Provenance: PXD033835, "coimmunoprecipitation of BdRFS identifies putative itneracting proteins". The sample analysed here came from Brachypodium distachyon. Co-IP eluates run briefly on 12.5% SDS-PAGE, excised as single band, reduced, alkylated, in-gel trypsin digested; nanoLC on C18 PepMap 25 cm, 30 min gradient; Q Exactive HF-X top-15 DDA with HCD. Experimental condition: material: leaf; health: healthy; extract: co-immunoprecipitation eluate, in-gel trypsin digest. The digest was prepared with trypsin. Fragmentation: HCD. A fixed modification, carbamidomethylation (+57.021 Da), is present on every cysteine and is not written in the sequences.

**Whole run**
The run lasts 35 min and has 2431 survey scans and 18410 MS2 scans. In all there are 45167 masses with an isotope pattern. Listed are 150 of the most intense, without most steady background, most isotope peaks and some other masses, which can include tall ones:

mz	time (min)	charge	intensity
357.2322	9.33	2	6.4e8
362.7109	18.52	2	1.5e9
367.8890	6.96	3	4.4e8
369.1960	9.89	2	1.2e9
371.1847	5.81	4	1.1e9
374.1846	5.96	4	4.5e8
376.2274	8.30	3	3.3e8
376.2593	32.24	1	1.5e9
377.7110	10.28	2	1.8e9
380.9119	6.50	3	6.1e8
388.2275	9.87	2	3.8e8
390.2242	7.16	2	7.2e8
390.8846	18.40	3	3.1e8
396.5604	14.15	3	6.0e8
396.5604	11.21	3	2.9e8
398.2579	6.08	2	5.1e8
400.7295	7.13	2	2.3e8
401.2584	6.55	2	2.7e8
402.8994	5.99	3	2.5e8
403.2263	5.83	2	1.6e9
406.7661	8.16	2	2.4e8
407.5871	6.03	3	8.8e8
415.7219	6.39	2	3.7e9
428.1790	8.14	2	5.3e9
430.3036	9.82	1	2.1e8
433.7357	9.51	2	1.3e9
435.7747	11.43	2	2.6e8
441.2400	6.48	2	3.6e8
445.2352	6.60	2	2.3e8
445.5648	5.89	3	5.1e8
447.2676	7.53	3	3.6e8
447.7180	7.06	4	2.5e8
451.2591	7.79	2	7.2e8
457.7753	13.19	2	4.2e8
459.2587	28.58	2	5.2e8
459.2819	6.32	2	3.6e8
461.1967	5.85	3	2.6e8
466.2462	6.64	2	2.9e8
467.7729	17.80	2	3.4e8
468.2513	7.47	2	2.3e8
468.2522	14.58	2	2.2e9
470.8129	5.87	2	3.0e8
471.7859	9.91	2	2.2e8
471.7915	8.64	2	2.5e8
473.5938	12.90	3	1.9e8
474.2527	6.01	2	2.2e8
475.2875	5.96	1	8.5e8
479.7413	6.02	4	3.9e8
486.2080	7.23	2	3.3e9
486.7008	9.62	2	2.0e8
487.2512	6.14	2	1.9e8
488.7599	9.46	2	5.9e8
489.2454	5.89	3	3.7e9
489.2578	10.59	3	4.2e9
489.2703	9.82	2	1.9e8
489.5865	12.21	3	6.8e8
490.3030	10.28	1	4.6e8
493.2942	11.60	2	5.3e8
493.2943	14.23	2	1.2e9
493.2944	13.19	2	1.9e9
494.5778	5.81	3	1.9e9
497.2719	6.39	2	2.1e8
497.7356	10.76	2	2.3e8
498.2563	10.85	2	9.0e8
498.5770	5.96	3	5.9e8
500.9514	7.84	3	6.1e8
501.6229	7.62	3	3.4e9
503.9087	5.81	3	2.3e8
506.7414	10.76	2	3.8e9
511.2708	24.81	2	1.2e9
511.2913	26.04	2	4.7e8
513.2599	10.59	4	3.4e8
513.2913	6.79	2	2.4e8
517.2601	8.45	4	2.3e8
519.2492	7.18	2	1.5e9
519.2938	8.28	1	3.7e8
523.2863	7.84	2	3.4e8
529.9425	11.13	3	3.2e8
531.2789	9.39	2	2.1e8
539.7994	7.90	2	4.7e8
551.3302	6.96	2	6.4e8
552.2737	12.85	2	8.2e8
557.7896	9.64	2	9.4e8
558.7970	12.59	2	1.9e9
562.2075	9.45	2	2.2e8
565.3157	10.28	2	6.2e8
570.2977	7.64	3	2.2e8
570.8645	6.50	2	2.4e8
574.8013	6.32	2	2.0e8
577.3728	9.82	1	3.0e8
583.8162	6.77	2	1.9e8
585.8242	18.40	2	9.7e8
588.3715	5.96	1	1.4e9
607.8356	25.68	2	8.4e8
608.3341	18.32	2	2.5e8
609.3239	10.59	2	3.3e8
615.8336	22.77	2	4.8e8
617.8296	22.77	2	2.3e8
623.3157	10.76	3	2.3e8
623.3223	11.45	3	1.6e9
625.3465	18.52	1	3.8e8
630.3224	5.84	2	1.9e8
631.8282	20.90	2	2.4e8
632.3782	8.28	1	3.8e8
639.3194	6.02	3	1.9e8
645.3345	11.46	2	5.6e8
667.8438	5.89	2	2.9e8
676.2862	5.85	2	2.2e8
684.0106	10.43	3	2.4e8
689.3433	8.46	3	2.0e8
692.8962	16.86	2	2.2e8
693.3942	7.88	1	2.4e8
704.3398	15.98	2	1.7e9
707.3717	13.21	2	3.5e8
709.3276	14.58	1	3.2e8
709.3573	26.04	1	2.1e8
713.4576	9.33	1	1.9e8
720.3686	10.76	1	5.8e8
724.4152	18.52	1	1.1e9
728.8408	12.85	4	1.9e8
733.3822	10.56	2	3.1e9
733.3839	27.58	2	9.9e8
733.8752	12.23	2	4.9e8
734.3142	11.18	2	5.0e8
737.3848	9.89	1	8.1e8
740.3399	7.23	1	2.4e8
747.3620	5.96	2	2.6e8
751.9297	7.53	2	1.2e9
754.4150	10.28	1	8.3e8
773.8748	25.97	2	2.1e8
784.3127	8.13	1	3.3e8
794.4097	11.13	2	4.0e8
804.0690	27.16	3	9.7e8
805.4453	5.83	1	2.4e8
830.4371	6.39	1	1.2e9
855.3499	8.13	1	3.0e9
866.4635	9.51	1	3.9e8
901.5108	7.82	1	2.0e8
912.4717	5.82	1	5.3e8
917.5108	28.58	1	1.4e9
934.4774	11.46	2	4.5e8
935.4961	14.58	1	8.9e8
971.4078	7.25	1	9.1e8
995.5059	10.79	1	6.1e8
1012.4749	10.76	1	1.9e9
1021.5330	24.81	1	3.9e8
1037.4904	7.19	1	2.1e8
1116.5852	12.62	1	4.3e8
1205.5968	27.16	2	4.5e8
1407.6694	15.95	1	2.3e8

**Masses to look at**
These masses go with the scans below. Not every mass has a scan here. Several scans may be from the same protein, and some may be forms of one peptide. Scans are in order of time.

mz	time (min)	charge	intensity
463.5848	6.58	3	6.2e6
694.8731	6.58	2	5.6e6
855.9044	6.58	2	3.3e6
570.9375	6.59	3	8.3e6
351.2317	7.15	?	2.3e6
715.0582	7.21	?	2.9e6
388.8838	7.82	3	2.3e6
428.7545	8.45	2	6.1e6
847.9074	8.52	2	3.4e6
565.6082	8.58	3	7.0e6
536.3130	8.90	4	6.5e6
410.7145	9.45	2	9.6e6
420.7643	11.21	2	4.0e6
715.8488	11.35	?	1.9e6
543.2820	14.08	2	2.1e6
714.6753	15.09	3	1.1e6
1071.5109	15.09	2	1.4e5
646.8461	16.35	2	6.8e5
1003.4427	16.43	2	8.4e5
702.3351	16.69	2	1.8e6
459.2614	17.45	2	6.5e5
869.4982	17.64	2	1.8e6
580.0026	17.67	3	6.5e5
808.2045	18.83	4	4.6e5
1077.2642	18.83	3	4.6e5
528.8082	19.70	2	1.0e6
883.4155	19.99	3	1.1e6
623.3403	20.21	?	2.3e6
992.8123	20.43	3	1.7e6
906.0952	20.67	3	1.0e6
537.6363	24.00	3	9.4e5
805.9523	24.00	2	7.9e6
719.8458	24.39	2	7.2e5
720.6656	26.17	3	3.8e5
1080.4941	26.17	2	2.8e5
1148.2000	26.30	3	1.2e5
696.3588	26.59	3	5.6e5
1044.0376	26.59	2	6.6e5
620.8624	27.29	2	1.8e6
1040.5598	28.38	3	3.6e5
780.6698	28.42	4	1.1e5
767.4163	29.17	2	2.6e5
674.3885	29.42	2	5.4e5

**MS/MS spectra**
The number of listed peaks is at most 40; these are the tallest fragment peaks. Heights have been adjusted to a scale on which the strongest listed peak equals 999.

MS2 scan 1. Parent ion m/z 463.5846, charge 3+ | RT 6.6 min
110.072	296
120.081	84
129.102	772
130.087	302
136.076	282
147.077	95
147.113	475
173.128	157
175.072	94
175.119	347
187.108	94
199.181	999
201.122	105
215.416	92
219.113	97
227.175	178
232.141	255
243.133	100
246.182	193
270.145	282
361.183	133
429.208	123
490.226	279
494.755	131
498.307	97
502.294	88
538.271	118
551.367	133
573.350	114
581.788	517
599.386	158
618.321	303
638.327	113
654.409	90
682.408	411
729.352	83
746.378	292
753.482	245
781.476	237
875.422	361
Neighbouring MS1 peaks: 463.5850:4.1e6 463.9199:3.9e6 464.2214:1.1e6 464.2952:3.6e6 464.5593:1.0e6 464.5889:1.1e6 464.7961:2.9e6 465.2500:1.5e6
Identified fragments:
  147.077 int. SS-CO
  173.128 int. IS-CO
  175.072 int. SS
  175.119 y1
  199.181 a2
  201.122 int. IS
  227.175 b2
  232.141 y2
  243.133 int. IE
  361.183 y3
  429.208 y7-H2O(2+)
  490.226 y4
  494.755 y8(2+)
  538.271 y9(2+)
  581.788 y10(2+)
  618.321 y5
  638.327 y11(2+)
  729.352 y6-NH3
  746.378 y6
  875.422 y7
Call: IISSIEQKEEGR
Confidence: confident
Not ruled out: none

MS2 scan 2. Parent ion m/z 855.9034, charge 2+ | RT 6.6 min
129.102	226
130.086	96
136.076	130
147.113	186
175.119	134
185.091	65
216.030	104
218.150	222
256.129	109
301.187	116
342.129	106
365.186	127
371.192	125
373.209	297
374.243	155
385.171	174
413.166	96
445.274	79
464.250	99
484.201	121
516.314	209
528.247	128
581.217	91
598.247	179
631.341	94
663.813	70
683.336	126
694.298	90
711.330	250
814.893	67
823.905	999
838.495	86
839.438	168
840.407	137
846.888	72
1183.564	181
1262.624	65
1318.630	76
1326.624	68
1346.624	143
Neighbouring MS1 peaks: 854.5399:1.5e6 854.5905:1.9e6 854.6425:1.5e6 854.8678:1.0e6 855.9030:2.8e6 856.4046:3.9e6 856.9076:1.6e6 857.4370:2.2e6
Identified fragments:
  129.102 y1-H2O
  130.086 y1-NH3
  136.076 Imm-Y
  147.113 y1
  185.091 b2
  218.150 y2
  256.129 b3
  301.187 y3-CH4SO
  365.186 y3
  385.171 b4
  464.250 y4-CH4SO
  528.247 y4
  663.813 y11(2+)
  823.905 precursor-CH4SO(2+)
  846.888 precursor-H2O(2+)
  1183.564 b11
  1318.630 a12
  1326.624 y11
  1346.624 b12
Call: SPAEPTREESVYM[Oxidation]AK
Confidence: confident
Not ruled out: none

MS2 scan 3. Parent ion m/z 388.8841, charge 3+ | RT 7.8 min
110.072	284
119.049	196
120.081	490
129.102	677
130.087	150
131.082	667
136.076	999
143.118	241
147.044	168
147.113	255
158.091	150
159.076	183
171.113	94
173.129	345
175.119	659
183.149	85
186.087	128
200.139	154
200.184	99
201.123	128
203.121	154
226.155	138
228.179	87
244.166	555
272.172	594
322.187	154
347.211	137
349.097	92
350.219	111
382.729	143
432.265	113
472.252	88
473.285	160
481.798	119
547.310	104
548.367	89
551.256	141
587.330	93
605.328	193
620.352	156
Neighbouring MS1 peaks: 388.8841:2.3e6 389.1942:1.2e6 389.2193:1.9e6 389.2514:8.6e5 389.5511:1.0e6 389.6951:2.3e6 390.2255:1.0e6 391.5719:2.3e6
Identified fragments:
  110.072 Imm-H
  129.102 y1-H2O
  130.087 y1-NH3
  131.082 a2
  147.113 y1
  159.076 b2
  226.155 y2-H2O
  244.166 y2
  350.219 int. IHV
Call: SANADIHVIPK
Confidence: fairly confident
Not ruled out: none

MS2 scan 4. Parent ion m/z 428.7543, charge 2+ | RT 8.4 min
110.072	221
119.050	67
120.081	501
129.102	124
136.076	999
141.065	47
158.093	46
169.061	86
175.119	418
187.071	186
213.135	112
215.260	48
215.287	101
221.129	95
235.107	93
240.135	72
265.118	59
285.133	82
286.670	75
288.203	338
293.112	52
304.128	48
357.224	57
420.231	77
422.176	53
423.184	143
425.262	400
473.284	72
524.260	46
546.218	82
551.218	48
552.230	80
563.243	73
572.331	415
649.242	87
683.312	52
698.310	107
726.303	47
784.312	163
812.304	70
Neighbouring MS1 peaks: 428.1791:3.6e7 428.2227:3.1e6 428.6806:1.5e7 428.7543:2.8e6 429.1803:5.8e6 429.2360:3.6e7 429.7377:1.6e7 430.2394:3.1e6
Identified fragments:
  129.102 a2
  158.093 y1-NH3
  175.119 y1
  473.284 y4
Call: VGNILGQR
Confidence: fairly confident
Not ruled out: none

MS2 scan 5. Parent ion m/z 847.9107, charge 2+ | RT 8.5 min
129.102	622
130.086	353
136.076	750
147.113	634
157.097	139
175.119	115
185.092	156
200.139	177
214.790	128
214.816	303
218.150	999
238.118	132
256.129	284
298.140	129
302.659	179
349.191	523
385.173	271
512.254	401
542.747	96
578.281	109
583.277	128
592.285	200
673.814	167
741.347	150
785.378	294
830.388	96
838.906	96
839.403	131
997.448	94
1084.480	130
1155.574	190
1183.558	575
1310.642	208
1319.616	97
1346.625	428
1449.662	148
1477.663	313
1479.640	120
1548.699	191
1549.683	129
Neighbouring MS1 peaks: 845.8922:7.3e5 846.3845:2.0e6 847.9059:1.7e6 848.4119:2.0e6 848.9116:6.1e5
Relative to scan 2, the neutral mass is about 15.99 Da lighter. The peaks in common include that scan's b2, b3, b4, b11, b12, y1 and y2. Shifted by that mass: that scan's y3 to 349.191, y4 to 512.254, y11 to 1310.642.
Identified fragments:
  129.102 y1-H2O
  130.086 y1-NH3
  136.076 Imm-Y
  147.113 y1
  157.097 a2
  185.092 b2
  200.139 y2-H2O
  218.150 y2
  238.118 b3-H2O
  256.129 b3
  298.140 int. PAE
  349.191 y3
  385.173 b4
  512.254 y4
  542.747 b10(2+)
  583.277 b6
  592.285 b11(2+)
  673.814 b12(2+)
  838.906 precursor-H2O(2+)
  839.403 precursor-H2O(2+) 13C
  1183.558 b11
  1310.642 y11
  1346.625 b12
  1449.662 a13
  1477.663 b13
  1548.699 b14
Call: SPAEPTREESVYMAK
Confidence: confident
Not ruled out: none

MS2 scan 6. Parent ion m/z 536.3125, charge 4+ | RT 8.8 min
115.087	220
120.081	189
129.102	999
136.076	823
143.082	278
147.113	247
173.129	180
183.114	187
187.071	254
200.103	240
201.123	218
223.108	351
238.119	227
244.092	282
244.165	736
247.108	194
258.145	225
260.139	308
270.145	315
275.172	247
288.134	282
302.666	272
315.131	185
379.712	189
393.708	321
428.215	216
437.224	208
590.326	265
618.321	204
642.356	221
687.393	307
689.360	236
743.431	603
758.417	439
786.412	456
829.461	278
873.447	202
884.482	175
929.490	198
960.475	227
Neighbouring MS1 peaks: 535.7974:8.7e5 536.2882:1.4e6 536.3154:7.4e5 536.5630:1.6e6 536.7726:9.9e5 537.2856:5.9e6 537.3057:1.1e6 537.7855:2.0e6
Identified fragments: -
Call: no peptide assigned

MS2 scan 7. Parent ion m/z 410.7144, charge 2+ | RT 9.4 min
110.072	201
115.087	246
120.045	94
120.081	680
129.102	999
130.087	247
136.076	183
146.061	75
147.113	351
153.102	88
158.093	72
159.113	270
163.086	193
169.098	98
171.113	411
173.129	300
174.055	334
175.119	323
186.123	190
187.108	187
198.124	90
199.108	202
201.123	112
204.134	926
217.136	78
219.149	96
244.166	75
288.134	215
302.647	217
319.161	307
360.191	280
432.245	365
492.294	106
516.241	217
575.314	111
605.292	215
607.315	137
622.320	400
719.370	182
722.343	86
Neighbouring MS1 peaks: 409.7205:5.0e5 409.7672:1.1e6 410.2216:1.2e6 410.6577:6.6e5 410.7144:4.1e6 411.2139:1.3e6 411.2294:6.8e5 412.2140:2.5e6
Identified fragments:
  129.102 y1-H2O
  130.087 y1-NH3
  147.113 y1
  171.113 a2
  186.123 y2-H2O
  187.108 y2-NH3
  199.108 b2
  204.134 y2
  288.134 int. PW[Trp->Kynurenin]
  319.161 y3
  360.191 y6(2+)
  432.245 y4
  605.292 y5-NH3
  622.320 y5
  719.370 y6
Call: TPW[Trp->Kynurenin]LDGK
Confidence: fairly confident
Not ruled out: none

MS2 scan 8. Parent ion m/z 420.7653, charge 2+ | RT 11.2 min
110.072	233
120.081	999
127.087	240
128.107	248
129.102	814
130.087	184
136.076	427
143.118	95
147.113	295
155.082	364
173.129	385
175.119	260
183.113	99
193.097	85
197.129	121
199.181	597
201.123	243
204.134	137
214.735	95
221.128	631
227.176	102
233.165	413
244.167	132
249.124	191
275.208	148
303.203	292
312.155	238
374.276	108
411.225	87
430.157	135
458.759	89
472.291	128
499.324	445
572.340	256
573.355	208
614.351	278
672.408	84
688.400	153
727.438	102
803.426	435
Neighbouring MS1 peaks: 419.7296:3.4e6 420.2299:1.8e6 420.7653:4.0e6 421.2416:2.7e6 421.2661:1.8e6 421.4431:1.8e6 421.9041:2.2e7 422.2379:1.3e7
Identified fragments:
  129.102 y1-H2O
  130.087 y1-NH3
  147.113 y1
  199.181 a2
  204.134 y2
  227.176 b2
  303.203 y3
  312.155 int. DPV
  411.225 int. DPVV
  499.324 y5
  614.351 y6
  727.438 y7
Call: IIDPVVGK
Confidence: confident
Not ruled out: none

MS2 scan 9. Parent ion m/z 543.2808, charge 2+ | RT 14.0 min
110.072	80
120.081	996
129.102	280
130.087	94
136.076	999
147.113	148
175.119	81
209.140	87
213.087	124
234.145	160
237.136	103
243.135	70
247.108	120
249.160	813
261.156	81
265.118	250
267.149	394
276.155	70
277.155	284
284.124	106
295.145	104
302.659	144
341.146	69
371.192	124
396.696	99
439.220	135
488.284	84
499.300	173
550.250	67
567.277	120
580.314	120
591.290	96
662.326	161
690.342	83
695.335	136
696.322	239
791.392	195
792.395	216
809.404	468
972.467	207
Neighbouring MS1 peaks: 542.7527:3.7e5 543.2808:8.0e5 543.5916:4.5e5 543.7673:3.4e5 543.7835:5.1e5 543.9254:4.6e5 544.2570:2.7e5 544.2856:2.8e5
Identified fragments:
  129.102 y1-H2O
  130.087 y1-NH3
  136.076 Imm-Y
  147.113 y1
  243.135 int. IE
  249.160 a2
  276.155 y2
  277.155 b2
  371.192 int. IEQ
  396.696 y6-NH3(2+)
  439.220 y3
  550.250 y4-NH3
  567.277 y4
  696.322 y5
  791.392 y6-H2O
  792.395 b6-H2O
  809.404 y6
  972.467 y7
Call: IYIEQYEK
Confidence: confident
Not ruled out: none

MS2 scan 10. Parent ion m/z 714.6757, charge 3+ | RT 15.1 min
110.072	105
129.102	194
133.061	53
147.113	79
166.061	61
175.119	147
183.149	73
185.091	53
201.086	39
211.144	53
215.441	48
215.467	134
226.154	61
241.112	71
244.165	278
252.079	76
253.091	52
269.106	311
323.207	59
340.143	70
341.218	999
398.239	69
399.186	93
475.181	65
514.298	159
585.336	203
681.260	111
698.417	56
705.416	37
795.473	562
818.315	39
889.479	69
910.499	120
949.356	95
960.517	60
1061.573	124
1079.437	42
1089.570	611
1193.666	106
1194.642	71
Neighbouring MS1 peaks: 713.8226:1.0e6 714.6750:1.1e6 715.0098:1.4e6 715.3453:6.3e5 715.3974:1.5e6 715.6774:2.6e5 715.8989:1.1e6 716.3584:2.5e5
Identified fragments:
  110.072 Imm-H
  175.119 y1
  241.112 a2
  269.106 b2
  340.143 b3
  398.239 y7(2+)
  399.186 int. DPSV
  475.181 b8(2+)
  514.298 y4
  585.336 y5
  698.417 y6
  795.473 y7
  910.499 y8
  949.356 b8
Call: MHANQDHDPSVDPIAPLER
Confidence: confident
Not ruled out: none

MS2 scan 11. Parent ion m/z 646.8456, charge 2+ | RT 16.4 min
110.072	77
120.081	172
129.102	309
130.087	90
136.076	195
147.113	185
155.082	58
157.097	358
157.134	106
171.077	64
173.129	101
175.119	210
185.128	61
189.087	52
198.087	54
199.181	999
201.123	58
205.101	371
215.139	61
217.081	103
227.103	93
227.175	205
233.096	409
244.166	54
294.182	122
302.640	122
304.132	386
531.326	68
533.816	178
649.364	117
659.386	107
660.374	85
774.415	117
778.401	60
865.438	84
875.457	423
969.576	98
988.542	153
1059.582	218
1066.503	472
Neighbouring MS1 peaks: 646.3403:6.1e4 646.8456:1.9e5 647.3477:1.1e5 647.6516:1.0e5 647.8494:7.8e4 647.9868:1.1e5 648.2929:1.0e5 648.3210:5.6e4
Identified fragments:
  120.081 Imm-F
  129.102 y1-H2O
  130.087 y1-NH3
  147.113 y1
  199.181 a2
  227.175 b2
  294.182 y2
  649.364 y7
  778.401 y8
  865.438 y9
  1066.503 y12
Call: LIGGSSEGGAAVFK
Confidence: fairly confident
Not ruled out: none

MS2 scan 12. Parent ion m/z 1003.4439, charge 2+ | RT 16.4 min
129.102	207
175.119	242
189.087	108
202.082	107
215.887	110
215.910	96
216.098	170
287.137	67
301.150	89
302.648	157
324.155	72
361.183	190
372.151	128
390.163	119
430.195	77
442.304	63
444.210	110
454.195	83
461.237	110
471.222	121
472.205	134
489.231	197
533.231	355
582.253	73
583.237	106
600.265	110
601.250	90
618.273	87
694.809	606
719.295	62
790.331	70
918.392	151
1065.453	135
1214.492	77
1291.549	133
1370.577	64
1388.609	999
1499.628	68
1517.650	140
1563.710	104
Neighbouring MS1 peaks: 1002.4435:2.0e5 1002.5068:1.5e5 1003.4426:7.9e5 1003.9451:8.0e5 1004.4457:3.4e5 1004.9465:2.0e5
Identified fragments:
  175.119 y1
  189.087 b2
  202.082 int. SN
  301.150 int. SNV
  324.155 int. EPP
  361.183 y3
  372.151 b4-H2O
  390.163 b4
  430.195 int. SNVE
  461.237 a5
  471.222 b5-H2O
  472.205 b5-NH3
  489.231 b5
  533.231 y5
  600.265 b6-H2O
  601.250 b6-NH3
  618.273 b6
  694.809 y14(2+)
  719.295 y7
  790.331 y8
  918.392 y10
  1065.453 y11
  1291.549 y13
  1388.609 y14
  1499.628 y15-H2O
  1517.650 y15
Call: STSNVEPPEFGAAADGDADR
Confidence: confident
Not ruled out: none

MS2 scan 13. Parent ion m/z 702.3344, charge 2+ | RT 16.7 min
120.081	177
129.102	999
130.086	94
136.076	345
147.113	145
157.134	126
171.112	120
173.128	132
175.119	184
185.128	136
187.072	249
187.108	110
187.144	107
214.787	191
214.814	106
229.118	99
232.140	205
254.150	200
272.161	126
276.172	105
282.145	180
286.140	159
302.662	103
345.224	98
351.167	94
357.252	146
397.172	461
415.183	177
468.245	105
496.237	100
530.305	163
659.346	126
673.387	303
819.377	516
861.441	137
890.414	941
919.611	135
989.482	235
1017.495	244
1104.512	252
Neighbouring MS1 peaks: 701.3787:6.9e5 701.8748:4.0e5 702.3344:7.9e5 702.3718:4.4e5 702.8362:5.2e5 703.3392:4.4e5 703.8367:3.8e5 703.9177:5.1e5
Identified fragments:
  157.134 int. AL-CO
  171.112 int. GL
  175.119 y1
  185.128 int. AL
  187.072 b2
  229.118 int. LD
  232.140 y2
  272.161 a3
  282.145 b3-H2O
  286.140 int. GLD
  345.224 y3
  397.172 b4-H2O
  415.183 b4
  496.237 b5-H2O
  530.305 y5
  659.346 y6
  819.377 y7
  890.414 y8
  989.482 y9
  1104.512 y10
Call: EGLDVACENALGR
Confidence: confident
Not ruled out: none

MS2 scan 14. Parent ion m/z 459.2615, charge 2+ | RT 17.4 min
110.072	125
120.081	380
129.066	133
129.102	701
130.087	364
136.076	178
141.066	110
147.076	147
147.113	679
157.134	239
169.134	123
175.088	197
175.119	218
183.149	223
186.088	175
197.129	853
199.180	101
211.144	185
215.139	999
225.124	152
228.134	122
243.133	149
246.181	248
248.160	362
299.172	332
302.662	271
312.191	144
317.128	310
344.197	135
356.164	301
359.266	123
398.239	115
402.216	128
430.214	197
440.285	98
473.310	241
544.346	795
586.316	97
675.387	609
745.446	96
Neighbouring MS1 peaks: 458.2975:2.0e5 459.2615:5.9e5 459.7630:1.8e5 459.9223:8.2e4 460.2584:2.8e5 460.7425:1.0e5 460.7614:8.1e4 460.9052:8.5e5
Identified fragments:
  129.102 y1-H2O
  130.087 y1-NH3
  147.113 y1
  186.088 int. AN
  215.139 a2
  225.124 b2-H2O
  228.134 int. NL
  243.133 b2
  246.181 y2
  299.172 int. ANL
  317.128 int. MAN
  356.164 b3-H2O
  359.266 y3
  398.239 int. ANLV
  430.214 int. LMAN
  473.310 y4
  544.346 y5
  675.387 y6
Call: ELMANLVK
Confidence: confident
Not ruled out: none

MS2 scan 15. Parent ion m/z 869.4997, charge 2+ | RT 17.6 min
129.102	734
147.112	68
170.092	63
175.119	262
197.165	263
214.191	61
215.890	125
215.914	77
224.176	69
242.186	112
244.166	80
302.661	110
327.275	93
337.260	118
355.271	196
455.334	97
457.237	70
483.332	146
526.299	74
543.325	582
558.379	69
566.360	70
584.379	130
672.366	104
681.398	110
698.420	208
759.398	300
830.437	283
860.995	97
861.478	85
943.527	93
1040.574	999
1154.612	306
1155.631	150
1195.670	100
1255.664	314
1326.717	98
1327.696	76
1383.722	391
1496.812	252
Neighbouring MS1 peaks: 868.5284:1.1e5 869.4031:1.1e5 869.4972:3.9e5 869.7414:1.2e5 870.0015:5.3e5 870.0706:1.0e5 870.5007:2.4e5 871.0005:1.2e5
Identified fragments:
  175.119 y1
  214.191 a2
  224.176 b2-H2O
  242.186 b2
  327.275 a3
  337.260 b3-H2O
  355.271 b3
  455.334 a5
  483.332 b5
  526.299 y5-NH3
  543.325 y5
  566.360 b6-H2O
  584.379 b6
  672.366 y6
  681.398 b7-NH3
  698.420 b7
  759.398 y7
  830.437 y8
  860.995 precursor-NH3(2+)
  943.527 y9
  1040.574 y10
  1154.612 y11
  1195.670 b12
  1255.664 y12
  1326.717 y13
  1383.722 y14
  1496.812 y15
Call: KIIGATNPLASEPGTIR
Confidence: confident
Not ruled out: none

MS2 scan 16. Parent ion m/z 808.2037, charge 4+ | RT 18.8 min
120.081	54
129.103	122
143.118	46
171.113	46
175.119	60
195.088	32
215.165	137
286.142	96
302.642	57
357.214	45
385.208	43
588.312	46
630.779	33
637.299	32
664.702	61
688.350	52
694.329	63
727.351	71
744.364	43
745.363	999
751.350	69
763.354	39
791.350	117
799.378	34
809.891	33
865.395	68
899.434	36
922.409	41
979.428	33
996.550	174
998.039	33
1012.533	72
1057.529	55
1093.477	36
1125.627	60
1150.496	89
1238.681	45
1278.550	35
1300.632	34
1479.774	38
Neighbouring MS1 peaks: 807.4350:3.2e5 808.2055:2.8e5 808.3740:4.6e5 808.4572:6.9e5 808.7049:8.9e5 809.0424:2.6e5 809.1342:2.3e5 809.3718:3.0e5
Identified fragments:
  175.119 y1
  286.142 y6-NH3(2+)
  385.208 y8-NH3(2+)
  588.312 y6
  664.702 y20(3+)
  688.350 b6
  996.550 y20(2+)
  1012.533 b10
  1125.627 b11
  1479.774 y15
Call: ISEEKTPGGILLPTSVKPKPQGGEVVAVGEGR
Confidence: fairly confident
Not ruled out: none

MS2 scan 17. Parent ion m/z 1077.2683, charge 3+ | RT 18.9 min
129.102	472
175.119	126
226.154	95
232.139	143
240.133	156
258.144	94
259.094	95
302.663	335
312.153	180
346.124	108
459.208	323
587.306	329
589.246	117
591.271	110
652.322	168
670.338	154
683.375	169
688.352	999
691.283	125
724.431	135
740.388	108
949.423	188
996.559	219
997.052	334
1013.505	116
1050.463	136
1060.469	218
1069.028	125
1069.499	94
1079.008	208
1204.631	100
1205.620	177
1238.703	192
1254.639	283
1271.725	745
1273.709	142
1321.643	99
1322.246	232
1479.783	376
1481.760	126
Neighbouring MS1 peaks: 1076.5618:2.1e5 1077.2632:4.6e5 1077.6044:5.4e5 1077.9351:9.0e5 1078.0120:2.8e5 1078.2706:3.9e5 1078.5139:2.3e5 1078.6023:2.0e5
Same neutral mass as scan 16, at another charge and at about the same time. Recurring here: that scan's b6, y1, y15 and y20(2+).
Identified fragments:
  175.119 y1
  226.154 int. KP
  232.139 y2
  240.133 int. EK-H2O
  258.144 int. EK
  259.094 int. EE
  312.153 b3-H2O
  346.124 int. SEE
  459.208 b4
  587.306 b5
  670.338 b6-H2O
  688.352 b6
  740.388 y15(2+)
  996.559 y20(2+)
  997.052 y20(2+) 13C
  1238.703 b12
  1254.639 y13
  1271.725 y26(2+)
  1322.246 y27(2+)
  1479.783 y15
Call: ISEEKTPGGILLPTSVKPKPQGGEVVAVGEGR
Confidence: fairly confident
Not ruled out: none

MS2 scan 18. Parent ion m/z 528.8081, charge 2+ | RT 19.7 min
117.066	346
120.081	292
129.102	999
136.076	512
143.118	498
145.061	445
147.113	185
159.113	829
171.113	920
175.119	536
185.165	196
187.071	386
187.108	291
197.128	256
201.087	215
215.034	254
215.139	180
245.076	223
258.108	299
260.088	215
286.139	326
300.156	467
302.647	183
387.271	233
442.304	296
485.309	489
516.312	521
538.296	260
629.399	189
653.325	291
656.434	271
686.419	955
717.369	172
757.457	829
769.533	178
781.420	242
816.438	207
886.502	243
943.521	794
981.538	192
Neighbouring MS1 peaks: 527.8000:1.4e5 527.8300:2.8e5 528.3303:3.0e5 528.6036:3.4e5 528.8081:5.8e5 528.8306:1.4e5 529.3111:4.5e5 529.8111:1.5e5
Identified fragments:
  143.118 a2
  171.113 b2
  175.119 y1
  187.071 int. GE
  201.087 int. EA
  258.108 int. GEA
  300.156 b3
  387.271 y3
  516.312 y4
  629.399 y5
  686.419 y6
  757.457 y7
  886.502 y8
  943.521 y9
Call: LGEAGLEVLR
Confidence: confident
Not ruled out: none
Further peaks fit a co-eluting peptide: SGDELTSLKDYVTR, charge 3, m/z 528.60; its peaks: b2 145.061, b3 260.088, y4 538.296, y5 653.325, y6 781.420, y8 981.538

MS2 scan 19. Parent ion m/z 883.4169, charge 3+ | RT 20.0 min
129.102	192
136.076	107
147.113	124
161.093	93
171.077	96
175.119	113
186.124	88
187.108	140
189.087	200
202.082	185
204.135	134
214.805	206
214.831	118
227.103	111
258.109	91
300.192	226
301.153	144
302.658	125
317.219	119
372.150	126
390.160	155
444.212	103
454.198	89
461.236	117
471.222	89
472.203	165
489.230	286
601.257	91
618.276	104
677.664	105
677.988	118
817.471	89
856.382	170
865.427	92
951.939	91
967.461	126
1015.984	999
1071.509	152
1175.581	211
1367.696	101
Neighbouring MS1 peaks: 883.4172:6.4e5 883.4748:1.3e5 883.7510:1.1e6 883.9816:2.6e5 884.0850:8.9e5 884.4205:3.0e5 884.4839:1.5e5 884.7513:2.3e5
Relative to scan 12, the neutral mass is about 642.36 Da heavier. The peaks in common include scan 12's b2, b4, b5 and b6. Moved by the same mass, divided by the ion's charge: that scan's y1 to 817.471 (y7 here), y5 to 1175.581 (y11 here), y14(2+) to 1015.984 (y20(2+) here).
Identified fragments:
  129.102 y1-H2O
  147.113 y1
  161.093 a2
  171.077 b2-H2O
  186.124 y2-H2O
  187.108 y2-NH3
  189.087 b2
  202.082 int. SN
  204.135 y2
  227.103 int. EP
  258.109 b3-H2O
  300.192 y3-NH3
  301.153 int. SNV
  317.219 y3
  372.150 b4-H2O
  390.160 b4
  461.236 a5
  471.222 b5-H2O
  472.203 b5-NH3
  489.230 b5
  618.276 b6
  817.471 y7
  967.461 y19(2+)
  1015.984 y20(2+)
  1071.509 y21-H2O(2+)
  1175.581 y11
Call: STSNVEPPEFGAAADGDADRNMVLGK
Confidence: fairly confident
Not ruled out: none

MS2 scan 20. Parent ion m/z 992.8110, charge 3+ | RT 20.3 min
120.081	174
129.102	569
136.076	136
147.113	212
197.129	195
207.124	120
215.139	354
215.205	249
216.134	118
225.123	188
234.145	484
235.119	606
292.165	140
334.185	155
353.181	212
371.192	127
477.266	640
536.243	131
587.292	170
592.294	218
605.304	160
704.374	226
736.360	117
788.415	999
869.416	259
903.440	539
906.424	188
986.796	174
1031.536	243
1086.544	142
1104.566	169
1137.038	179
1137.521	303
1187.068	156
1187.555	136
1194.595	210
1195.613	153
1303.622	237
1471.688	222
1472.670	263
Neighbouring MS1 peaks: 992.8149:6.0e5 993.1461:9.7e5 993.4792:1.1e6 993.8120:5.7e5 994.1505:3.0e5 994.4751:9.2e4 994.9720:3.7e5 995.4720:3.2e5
Identified fragments:
  120.081 Imm-F
  129.102 y1-H2O
  136.076 Imm-Y
  147.113 y1
  197.129 int. PV
  207.124 int. PH-CO
  215.139 a2
  216.134 y2-H2O
  225.123 b2-H2O
  234.145 y2
  235.119 int. PH
  292.165 int. YK
  334.185 int. PHV
  353.181 b3-H2O
  371.192 b3
  477.266 y5
  536.243 int. PHVSD
  587.292 b5-H2O
  592.294 y6
  605.304 b5
  704.374 b6
  788.415 y8
  869.416 y24(3+)
  903.440 y9
  906.424 b8
  986.796 precursor-H2O(3+)
  1031.536 y10
  1104.566 b10
  1194.595 y11
  1303.622 y24(2+)
Call: EIQPHVSDVVSADEFEYKDPVDGSVSK
Confidence: confident
Not ruled out: none

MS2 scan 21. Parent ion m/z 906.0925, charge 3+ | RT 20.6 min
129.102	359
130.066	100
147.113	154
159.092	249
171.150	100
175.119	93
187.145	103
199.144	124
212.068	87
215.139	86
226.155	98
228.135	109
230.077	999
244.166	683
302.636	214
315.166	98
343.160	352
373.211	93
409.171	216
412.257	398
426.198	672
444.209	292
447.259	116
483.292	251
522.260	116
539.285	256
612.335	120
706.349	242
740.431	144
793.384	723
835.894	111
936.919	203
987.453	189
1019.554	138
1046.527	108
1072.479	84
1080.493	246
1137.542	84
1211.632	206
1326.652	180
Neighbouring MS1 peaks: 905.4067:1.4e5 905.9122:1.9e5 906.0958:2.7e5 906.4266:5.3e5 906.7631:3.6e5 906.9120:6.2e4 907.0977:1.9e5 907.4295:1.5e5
Identified fragments:
  129.102 y1-H2O
  147.113 y1
  159.092 Imm-W
  187.145 int. LT-CO
  212.068 b2-H2O
  215.139 int. LT
  226.155 y2-H2O
  228.135 int. NL
  230.077 b2
  244.166 y2
  315.166 a3
  343.160 b3
  412.257 y4
  426.198 b4-H2O
  444.209 b4
  483.292 y5
  539.285 b5-H2O
  612.335 y6
  740.431 y7
  835.894 y16(2+)
  936.919 y18(2+)
  987.453 y19(2+)
  1080.493 y20(2+)
  1211.632 y12
  1326.652 y13
Call: DNLTLWTSDTNEDGGDEIKEAPAPK
Confidence: confident
Not ruled out: none

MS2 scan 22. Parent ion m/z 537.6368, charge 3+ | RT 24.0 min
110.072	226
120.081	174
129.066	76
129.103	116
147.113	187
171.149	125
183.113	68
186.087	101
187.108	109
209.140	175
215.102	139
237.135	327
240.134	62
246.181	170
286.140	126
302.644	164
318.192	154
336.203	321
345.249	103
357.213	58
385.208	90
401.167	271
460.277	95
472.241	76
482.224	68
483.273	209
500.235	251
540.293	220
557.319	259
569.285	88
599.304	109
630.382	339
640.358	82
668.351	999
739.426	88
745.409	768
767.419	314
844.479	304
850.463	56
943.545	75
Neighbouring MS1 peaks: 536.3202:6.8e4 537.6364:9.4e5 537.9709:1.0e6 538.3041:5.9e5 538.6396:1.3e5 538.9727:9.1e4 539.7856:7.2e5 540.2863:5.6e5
Identified fragments:
  110.072 Imm-H
  120.081 Imm-F
  129.103 y1-H2O
  147.113 y1
  186.087 int. GQ
  187.108 int. VD-CO
  209.140 a2
  215.102 int. VD
  237.135 b2
  246.181 y2
  286.140 int. DGL
  318.192 b3-H2O
  336.203 b3
  345.249 y3
  385.208 int. VDGL
  401.167 int. DGLD
  460.277 y4
  483.273 b4
  540.293 b5
  630.382 y6
  640.358 a6
  668.351 b6
  739.426 a7
  745.409 y7
  767.419 b7
  844.479 y8
  943.545 y9
Call: HVVFGQVVDGLDVVK
Confidence: confident
Not ruled out: none

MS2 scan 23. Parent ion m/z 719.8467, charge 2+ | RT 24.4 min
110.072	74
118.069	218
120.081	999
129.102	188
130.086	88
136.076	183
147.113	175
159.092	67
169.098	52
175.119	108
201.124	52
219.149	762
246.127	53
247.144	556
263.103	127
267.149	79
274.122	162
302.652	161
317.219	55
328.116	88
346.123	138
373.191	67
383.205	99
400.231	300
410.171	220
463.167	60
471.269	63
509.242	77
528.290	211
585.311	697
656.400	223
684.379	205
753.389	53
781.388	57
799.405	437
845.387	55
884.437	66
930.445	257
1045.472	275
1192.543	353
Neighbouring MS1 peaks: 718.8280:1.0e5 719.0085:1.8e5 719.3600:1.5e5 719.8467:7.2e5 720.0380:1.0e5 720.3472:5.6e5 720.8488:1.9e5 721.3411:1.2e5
Identified fragments:
  120.081 Imm-F
  169.098 int. AP
  175.119 y1
  219.149 a2
  247.144 b2
  263.103 int. FD
  383.205 y4-NH3
  400.231 y4
  410.171 int. FFD
  471.269 y5
  509.242 b4
  528.290 y6
  585.311 y7
  684.379 y8
  781.388 y9-H2O
  799.405 y9
  930.445 y10
  1045.472 y11
  1192.543 y12
Call: VFFDMS[Formyl]VGGAPAGR
Confidence: fairly confident
Not ruled out: none

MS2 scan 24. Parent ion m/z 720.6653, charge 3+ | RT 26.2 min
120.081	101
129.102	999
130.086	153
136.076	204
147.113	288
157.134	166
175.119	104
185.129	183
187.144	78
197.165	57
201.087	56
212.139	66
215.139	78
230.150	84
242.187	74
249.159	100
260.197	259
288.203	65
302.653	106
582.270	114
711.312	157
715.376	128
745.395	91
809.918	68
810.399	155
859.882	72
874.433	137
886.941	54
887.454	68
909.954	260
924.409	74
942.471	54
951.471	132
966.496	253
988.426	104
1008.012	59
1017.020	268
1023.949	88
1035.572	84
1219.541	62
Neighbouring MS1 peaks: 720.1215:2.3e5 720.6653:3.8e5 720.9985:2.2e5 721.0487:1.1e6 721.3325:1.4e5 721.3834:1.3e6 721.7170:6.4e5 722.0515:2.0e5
Identified fragments:
  120.081 Imm-F
  136.076 Imm-Y
  157.134 a2
  175.119 y1
  185.129 b2
  582.270 y4
  711.312 y5
  859.882 y13(2+)
  988.426 y15(2+)
  1023.949 y16(2+)
Call: LAEQAERYEEMVEFMER
Confidence: fairly confident
Not ruled out: none

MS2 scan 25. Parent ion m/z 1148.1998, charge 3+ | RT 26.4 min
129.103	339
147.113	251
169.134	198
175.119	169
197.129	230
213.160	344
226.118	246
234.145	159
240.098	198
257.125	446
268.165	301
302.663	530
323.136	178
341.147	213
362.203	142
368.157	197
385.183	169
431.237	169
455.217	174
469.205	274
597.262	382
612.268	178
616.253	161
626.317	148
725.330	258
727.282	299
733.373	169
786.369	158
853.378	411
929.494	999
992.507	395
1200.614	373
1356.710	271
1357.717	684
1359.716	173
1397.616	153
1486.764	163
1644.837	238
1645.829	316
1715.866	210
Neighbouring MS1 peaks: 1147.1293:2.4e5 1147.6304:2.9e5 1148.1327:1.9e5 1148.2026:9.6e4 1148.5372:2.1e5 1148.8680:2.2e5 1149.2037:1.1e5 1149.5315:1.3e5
Identified fragments:
  129.103 y1-H2O
  147.113 y1
  234.145 y2
  257.125 int. AAN
  323.136 b3-H2O
  341.147 b3
  362.203 y3
  385.183 int. QQQ
  455.217 int. PVEE
  469.205 b4
  597.262 b5
  733.373 y6
  853.378 b7
  929.494 y8
  1200.614 y11
Call: [Gln->pyro-Glu]-QTQQQQQPQAEADDPFAANYGDVPVEEIQSK
Confidence: fairly confident
Not ruled out: none

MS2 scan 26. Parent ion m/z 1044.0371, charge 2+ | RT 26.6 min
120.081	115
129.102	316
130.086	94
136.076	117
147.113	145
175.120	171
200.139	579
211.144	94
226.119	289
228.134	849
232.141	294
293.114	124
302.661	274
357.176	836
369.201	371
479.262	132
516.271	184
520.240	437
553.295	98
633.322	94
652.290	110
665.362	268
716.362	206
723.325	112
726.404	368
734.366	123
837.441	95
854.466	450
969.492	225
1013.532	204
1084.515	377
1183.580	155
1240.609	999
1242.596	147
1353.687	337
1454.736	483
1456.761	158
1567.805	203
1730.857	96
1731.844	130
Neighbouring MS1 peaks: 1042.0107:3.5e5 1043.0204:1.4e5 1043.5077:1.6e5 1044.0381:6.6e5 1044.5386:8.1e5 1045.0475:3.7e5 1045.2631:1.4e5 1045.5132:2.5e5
Identified fragments:
  120.081 Imm-F
  136.076 Imm-Y
  175.120 y1
  200.139 a2
  211.144 int. PL
  226.119 int. QP
  228.134 b2
  232.141 y2
  293.114 int. EY
  357.176 b3
  369.201 y3
  516.271 y4
  520.240 b4
  633.322 b5
  716.362 b6-H2O
  726.404 y6
  734.366 b6
  837.441 y7-NH3
  854.466 y7
  969.492 y8
  1084.515 y9
  1183.580 y10
  1240.609 y11
  1353.687 y12
  1454.736 y13
  1567.805 y14
  1730.857 y15
Call: NIEYLTLGVDDQPLFHGR
Confidence: confident
Not ruled out: none

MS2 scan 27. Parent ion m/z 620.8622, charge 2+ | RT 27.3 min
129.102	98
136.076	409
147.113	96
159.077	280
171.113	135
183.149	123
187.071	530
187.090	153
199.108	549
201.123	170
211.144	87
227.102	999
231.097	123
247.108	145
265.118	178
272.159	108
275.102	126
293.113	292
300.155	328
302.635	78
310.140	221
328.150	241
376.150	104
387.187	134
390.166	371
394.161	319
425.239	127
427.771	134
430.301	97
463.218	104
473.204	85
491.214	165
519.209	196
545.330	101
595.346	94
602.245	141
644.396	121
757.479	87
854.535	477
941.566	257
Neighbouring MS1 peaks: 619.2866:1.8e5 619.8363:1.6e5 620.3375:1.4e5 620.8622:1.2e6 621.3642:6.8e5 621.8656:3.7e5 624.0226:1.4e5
Identified fragments:
  129.102 y1-H2O
  147.113 y1
  159.077 a2
  187.071 b2
  272.159 a3
  300.155 b3
  387.187 b4
  425.239 int. PLVD
  427.771 y8(2+)
  430.301 y4
  545.330 y5
  595.346 int. PLVDVA
  644.396 y6
  757.479 y7
  854.535 y8
  941.566 y9
Call: DALSPLVDVALK
Confidence: confident
Not ruled out: none

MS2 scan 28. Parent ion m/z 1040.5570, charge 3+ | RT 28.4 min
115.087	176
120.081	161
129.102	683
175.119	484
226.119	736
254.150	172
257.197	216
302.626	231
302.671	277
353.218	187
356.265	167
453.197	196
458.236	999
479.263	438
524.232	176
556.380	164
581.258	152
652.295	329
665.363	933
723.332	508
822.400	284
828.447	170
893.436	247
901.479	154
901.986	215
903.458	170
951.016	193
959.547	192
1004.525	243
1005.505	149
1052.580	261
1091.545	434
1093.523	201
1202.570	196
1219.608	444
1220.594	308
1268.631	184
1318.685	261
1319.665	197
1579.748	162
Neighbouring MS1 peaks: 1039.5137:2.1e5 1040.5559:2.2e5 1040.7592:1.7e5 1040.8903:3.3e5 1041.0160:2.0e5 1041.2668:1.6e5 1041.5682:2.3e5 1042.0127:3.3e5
Identified fragments:
  120.081 Imm-F
  129.102 b2(2+)
  175.119 y1
  226.119 int. QP
  257.197 b2
  353.218 int. ALPA
  356.265 b3
  458.236 y4
  556.380 b5
  901.479 b15(2+)
  901.986 b15(2+) 13C
  903.458 y8
  951.016 b16(2+)
  1004.525 y9
  1091.545 y10
  1202.570 y11-NH3
  1219.608 y11
  1318.685 y12
Call: KKVTVFQQPHYLANFVQSTFNALPADR
Confidence: fairly confident
Not ruled out: none

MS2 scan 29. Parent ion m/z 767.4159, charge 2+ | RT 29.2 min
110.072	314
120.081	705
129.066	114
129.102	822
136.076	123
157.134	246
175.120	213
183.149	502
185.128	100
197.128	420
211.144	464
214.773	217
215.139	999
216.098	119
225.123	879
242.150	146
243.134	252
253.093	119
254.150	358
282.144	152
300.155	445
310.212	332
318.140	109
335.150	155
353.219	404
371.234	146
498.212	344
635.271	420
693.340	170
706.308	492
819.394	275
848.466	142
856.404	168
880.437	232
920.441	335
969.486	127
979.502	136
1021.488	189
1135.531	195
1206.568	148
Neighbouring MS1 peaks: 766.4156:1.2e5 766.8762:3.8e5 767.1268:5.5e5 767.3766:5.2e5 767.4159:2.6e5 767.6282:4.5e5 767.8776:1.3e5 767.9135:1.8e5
Identified fragments:
  120.081 Imm-F
  129.102 y1-H2O
  157.134 a2
  185.128 b2
  242.150 b3
  371.234 y4-NH3
  880.437 y8
  979.502 y9
Call: AIGAELVSFEEAVAK
Confidence: fairly confident
Not ruled out: none

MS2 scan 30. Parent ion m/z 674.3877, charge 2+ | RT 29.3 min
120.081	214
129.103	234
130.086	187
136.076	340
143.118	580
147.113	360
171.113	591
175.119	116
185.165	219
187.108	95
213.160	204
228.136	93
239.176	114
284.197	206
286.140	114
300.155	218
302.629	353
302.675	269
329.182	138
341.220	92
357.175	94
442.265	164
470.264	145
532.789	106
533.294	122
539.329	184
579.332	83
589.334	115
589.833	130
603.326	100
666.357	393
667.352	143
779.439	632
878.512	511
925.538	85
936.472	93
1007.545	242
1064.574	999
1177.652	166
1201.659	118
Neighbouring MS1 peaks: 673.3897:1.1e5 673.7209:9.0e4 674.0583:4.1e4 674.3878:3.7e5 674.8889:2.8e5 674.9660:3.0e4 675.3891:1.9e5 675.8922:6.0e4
Identified fragments:
  120.081 Imm-F
  129.103 y1-H2O
  130.086 y1-NH3
  143.118 a2
  147.113 y1
  171.113 b2
  185.165 int. VI-CO
  213.160 int. VI
  284.197 b3
  286.140 int. GEV
  300.155 int. IGE
  341.220 b4
  442.265 a5
  470.264 b5
  532.789 y9(2+)
  533.294 y9(2+) 13C
  579.332 y4
  589.334 y10(2+)
  589.833 y10(2+) 13C
  666.357 y5
  779.439 y6
  878.512 y7
  925.538 b9
  1007.545 y8
  1064.574 y9
  1177.652 y10
  1201.659 b11
Call: GLIGEVISRFEK
Confidence: confident
Not ruled out: none

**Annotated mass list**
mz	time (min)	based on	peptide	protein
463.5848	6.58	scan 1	IISSIEQKEEGR	GF14f protein (I1IL77)
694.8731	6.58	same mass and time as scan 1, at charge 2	IISSIEQKEEGR	GF14f protein (I1IL77)
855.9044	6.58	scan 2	SPAEPTREESVYM[Oxidation]AK	GF14f protein (I1IL77)
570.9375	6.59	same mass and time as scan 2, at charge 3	SPAEPTREESVYM[Oxidation]AK	GF14f protein (I1IL77)
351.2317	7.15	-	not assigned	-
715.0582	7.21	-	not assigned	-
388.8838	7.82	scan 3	SANADIHVIPK	Pyruvate kinase (I1I6C4)
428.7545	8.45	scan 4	VGNILGQR	D-3-phosphoglycerate dehydrogenase (I1I7I4)
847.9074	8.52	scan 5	SPAEPTREESVYMAK	GF14f protein (I1IL77)
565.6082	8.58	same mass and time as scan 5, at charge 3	SPAEPTREESVYMAK	GF14f protein (I1IL77)
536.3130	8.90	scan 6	not assigned	-
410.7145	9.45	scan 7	TPW[Trp->Kynurenin]LDGK	Peptidyl-prolyl cis-trans isomerase (I1HWJ6)
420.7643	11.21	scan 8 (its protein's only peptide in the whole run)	IIDPVVGK	Thioredoxin domain-containing protein (I1IZZ1) (rests on one peptide)
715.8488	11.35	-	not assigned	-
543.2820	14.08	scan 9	IYIEQYEK	phosphoglucomutase (alpha-D-glucose-1,6-bisphosphate-dependent) (A0A0Q3JNU4)
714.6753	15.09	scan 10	MHANQDHDPSVDPIAPLER	Beta-amylase (I1GTP8)
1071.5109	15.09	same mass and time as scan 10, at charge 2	MHANQDHDPSVDPIAPLER	Beta-amylase (I1GTP8)
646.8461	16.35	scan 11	LIGGSSEGGAAVFK	aspartate--tRNA ligase (I1IUM8)
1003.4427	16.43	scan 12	STSNVEPPEFGAAADGDADR	phosphoglucomutase (alpha-D-glucose-1,6-bisphosphate-dependent) (A0A0Q3JNU4)
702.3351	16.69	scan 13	EGLDVACENALGR	Beta-amylase (I1GTP8)
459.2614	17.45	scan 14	ELMANLVK	phosphoglucomutase (alpha-D-glucose-1,6-bisphosphate-dependent) (A0A0Q3JNU4)
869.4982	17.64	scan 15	KIIGATNPLASEPGTIR	NDPK2
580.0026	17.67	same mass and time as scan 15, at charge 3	KIIGATNPLASEPGTIR	NDPK2
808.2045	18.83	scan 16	ISEEKTPGGILLPTSVKPKPQGGEVVAVGEGR	20 kDa chaperonin, chloroplastic (I1IQF4)
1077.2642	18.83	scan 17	ISEEKTPGGILLPTSVKPKPQGGEVVAVGEGR	20 kDa chaperonin, chloroplastic (I1IQF4)
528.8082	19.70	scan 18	LGEAGLEVLR	D-3-phosphoglycerate dehydrogenase (I1I7I4)
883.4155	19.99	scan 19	STSNVEPPEFGAAADGDADRNMVLGK	phosphoglucomutase (alpha-D-glucose-1,6-bisphosphate-dependent) (A0A0Q3JNU4)
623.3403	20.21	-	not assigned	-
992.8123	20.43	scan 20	EIQPHVSDVVSADEFEYKDPVDGSVSK	phosphoglucomutase (alpha-D-glucose-1,6-bisphosphate-dependent) (A0A0Q3JNU4)
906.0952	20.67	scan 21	DNLTLWTSDTNEDGGDEIKEAPAPK	GF14f protein (I1IL77)
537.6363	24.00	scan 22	HVVFGQVVDGLDVVK	Peptidyl-prolyl cis-trans isomerase (I1HWJ6)
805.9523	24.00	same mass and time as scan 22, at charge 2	HVVFGQVVDGLDVVK	Peptidyl-prolyl cis-trans isomerase (I1HWJ6)
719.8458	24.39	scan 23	VFFDMS[Formyl]VGGAPAGR	Peptidyl-prolyl cis-trans isomerase (I1HWJ6)
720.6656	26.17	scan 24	LAEQAERYEEMVEFMER	GF14f protein (I1IL77)
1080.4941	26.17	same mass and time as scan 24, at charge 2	LAEQAERYEEMVEFMER	GF14f protein (I1IL77)
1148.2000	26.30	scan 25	[Gln->pyro-Glu]-QTQQQQQPQAEADDPFAANYGDVPVEEIQSK	aspartate--tRNA ligase (I1IUM8)
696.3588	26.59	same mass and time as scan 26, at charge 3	NIEYLTLGVDDQPLFHGR	Beta-amylase (I1GTP8)
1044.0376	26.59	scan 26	NIEYLTLGVDDQPLFHGR	Beta-amylase (I1GTP8)
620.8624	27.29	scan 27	DALSPLVDVALK	phosphoglucomutase (alpha-D-glucose-1,6-bisphosphate-dependent) (A0A0Q3JNU4)
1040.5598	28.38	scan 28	KKVTVFQQPHYLANFVQSTFNALPADR	phosphoglucomutase (alpha-D-glucose-1,6-bisphosphate-dependent) (A0A0Q3JNU4)
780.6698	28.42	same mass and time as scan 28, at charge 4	KKVTVFQQPHYLANFVQSTFNALPADR	phosphoglucomutase (alpha-D-glucose-1,6-bisphosphate-dependent) (A0A0Q3JNU4)
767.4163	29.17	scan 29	AIGAELVSFEEAVAK	D-3-phosphoglycerate dehydrogenase (I1I7I4)
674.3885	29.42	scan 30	GLIGEVISRFEK	NDPK2

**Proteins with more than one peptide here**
- Scans 1, 2, 5, 21 and 24: 4 peptides of GF14f protein (LOC100846146, I1IL77). These scans cover residues 2-33, 72-83 and 236-260 of its 266 residues.
- Scans 4, 18 and 29: 3 peptides of D-3-phosphoglycerate dehydrogenase (LOC100841053, I1I7I4). These scans cover residues 91-100, 261-275 and 569-576 of its 626 residues.
- Scans 7, 22 and 23: 3 peptides of Peptidyl-prolyl cis-trans isomerase (LOC100844579, I1HWJ6). These scans cover residues 6-19 and 126-147 of its 172 residues.
- Scans 9, 12, 14, 19, 20, 27 and 28: 7 peptides of phosphoglucomutase (alpha-D-glucose-1,6-bisphosphate-dependent) (LOC100841901, A0A0Q3JNU4). These scans cover residues 91-117, 351-376, 525-532, 546-572, 602-609 and 620-631 of its 648 residues.
- Scans 10, 13 and 26: 3 peptides of Beta-amylase (BRADI_1g25440v3, I1GTP8). These scans cover residues 129-146, 371-383 and 439-457 of its 488 residues.
- Scans 11 and 25: 2 peptides of aspartate--tRNA ligase (LOC100836819, I1IUM8). These scans cover residues 58-88 and 280-293 of its 558 residues.
- Scans 15 and 30: 2 peptides of Nucleoside diphosphate kinase (NDPK2, I1I679). These scans cover residues 18-29 and 88-104 of its 151 residues.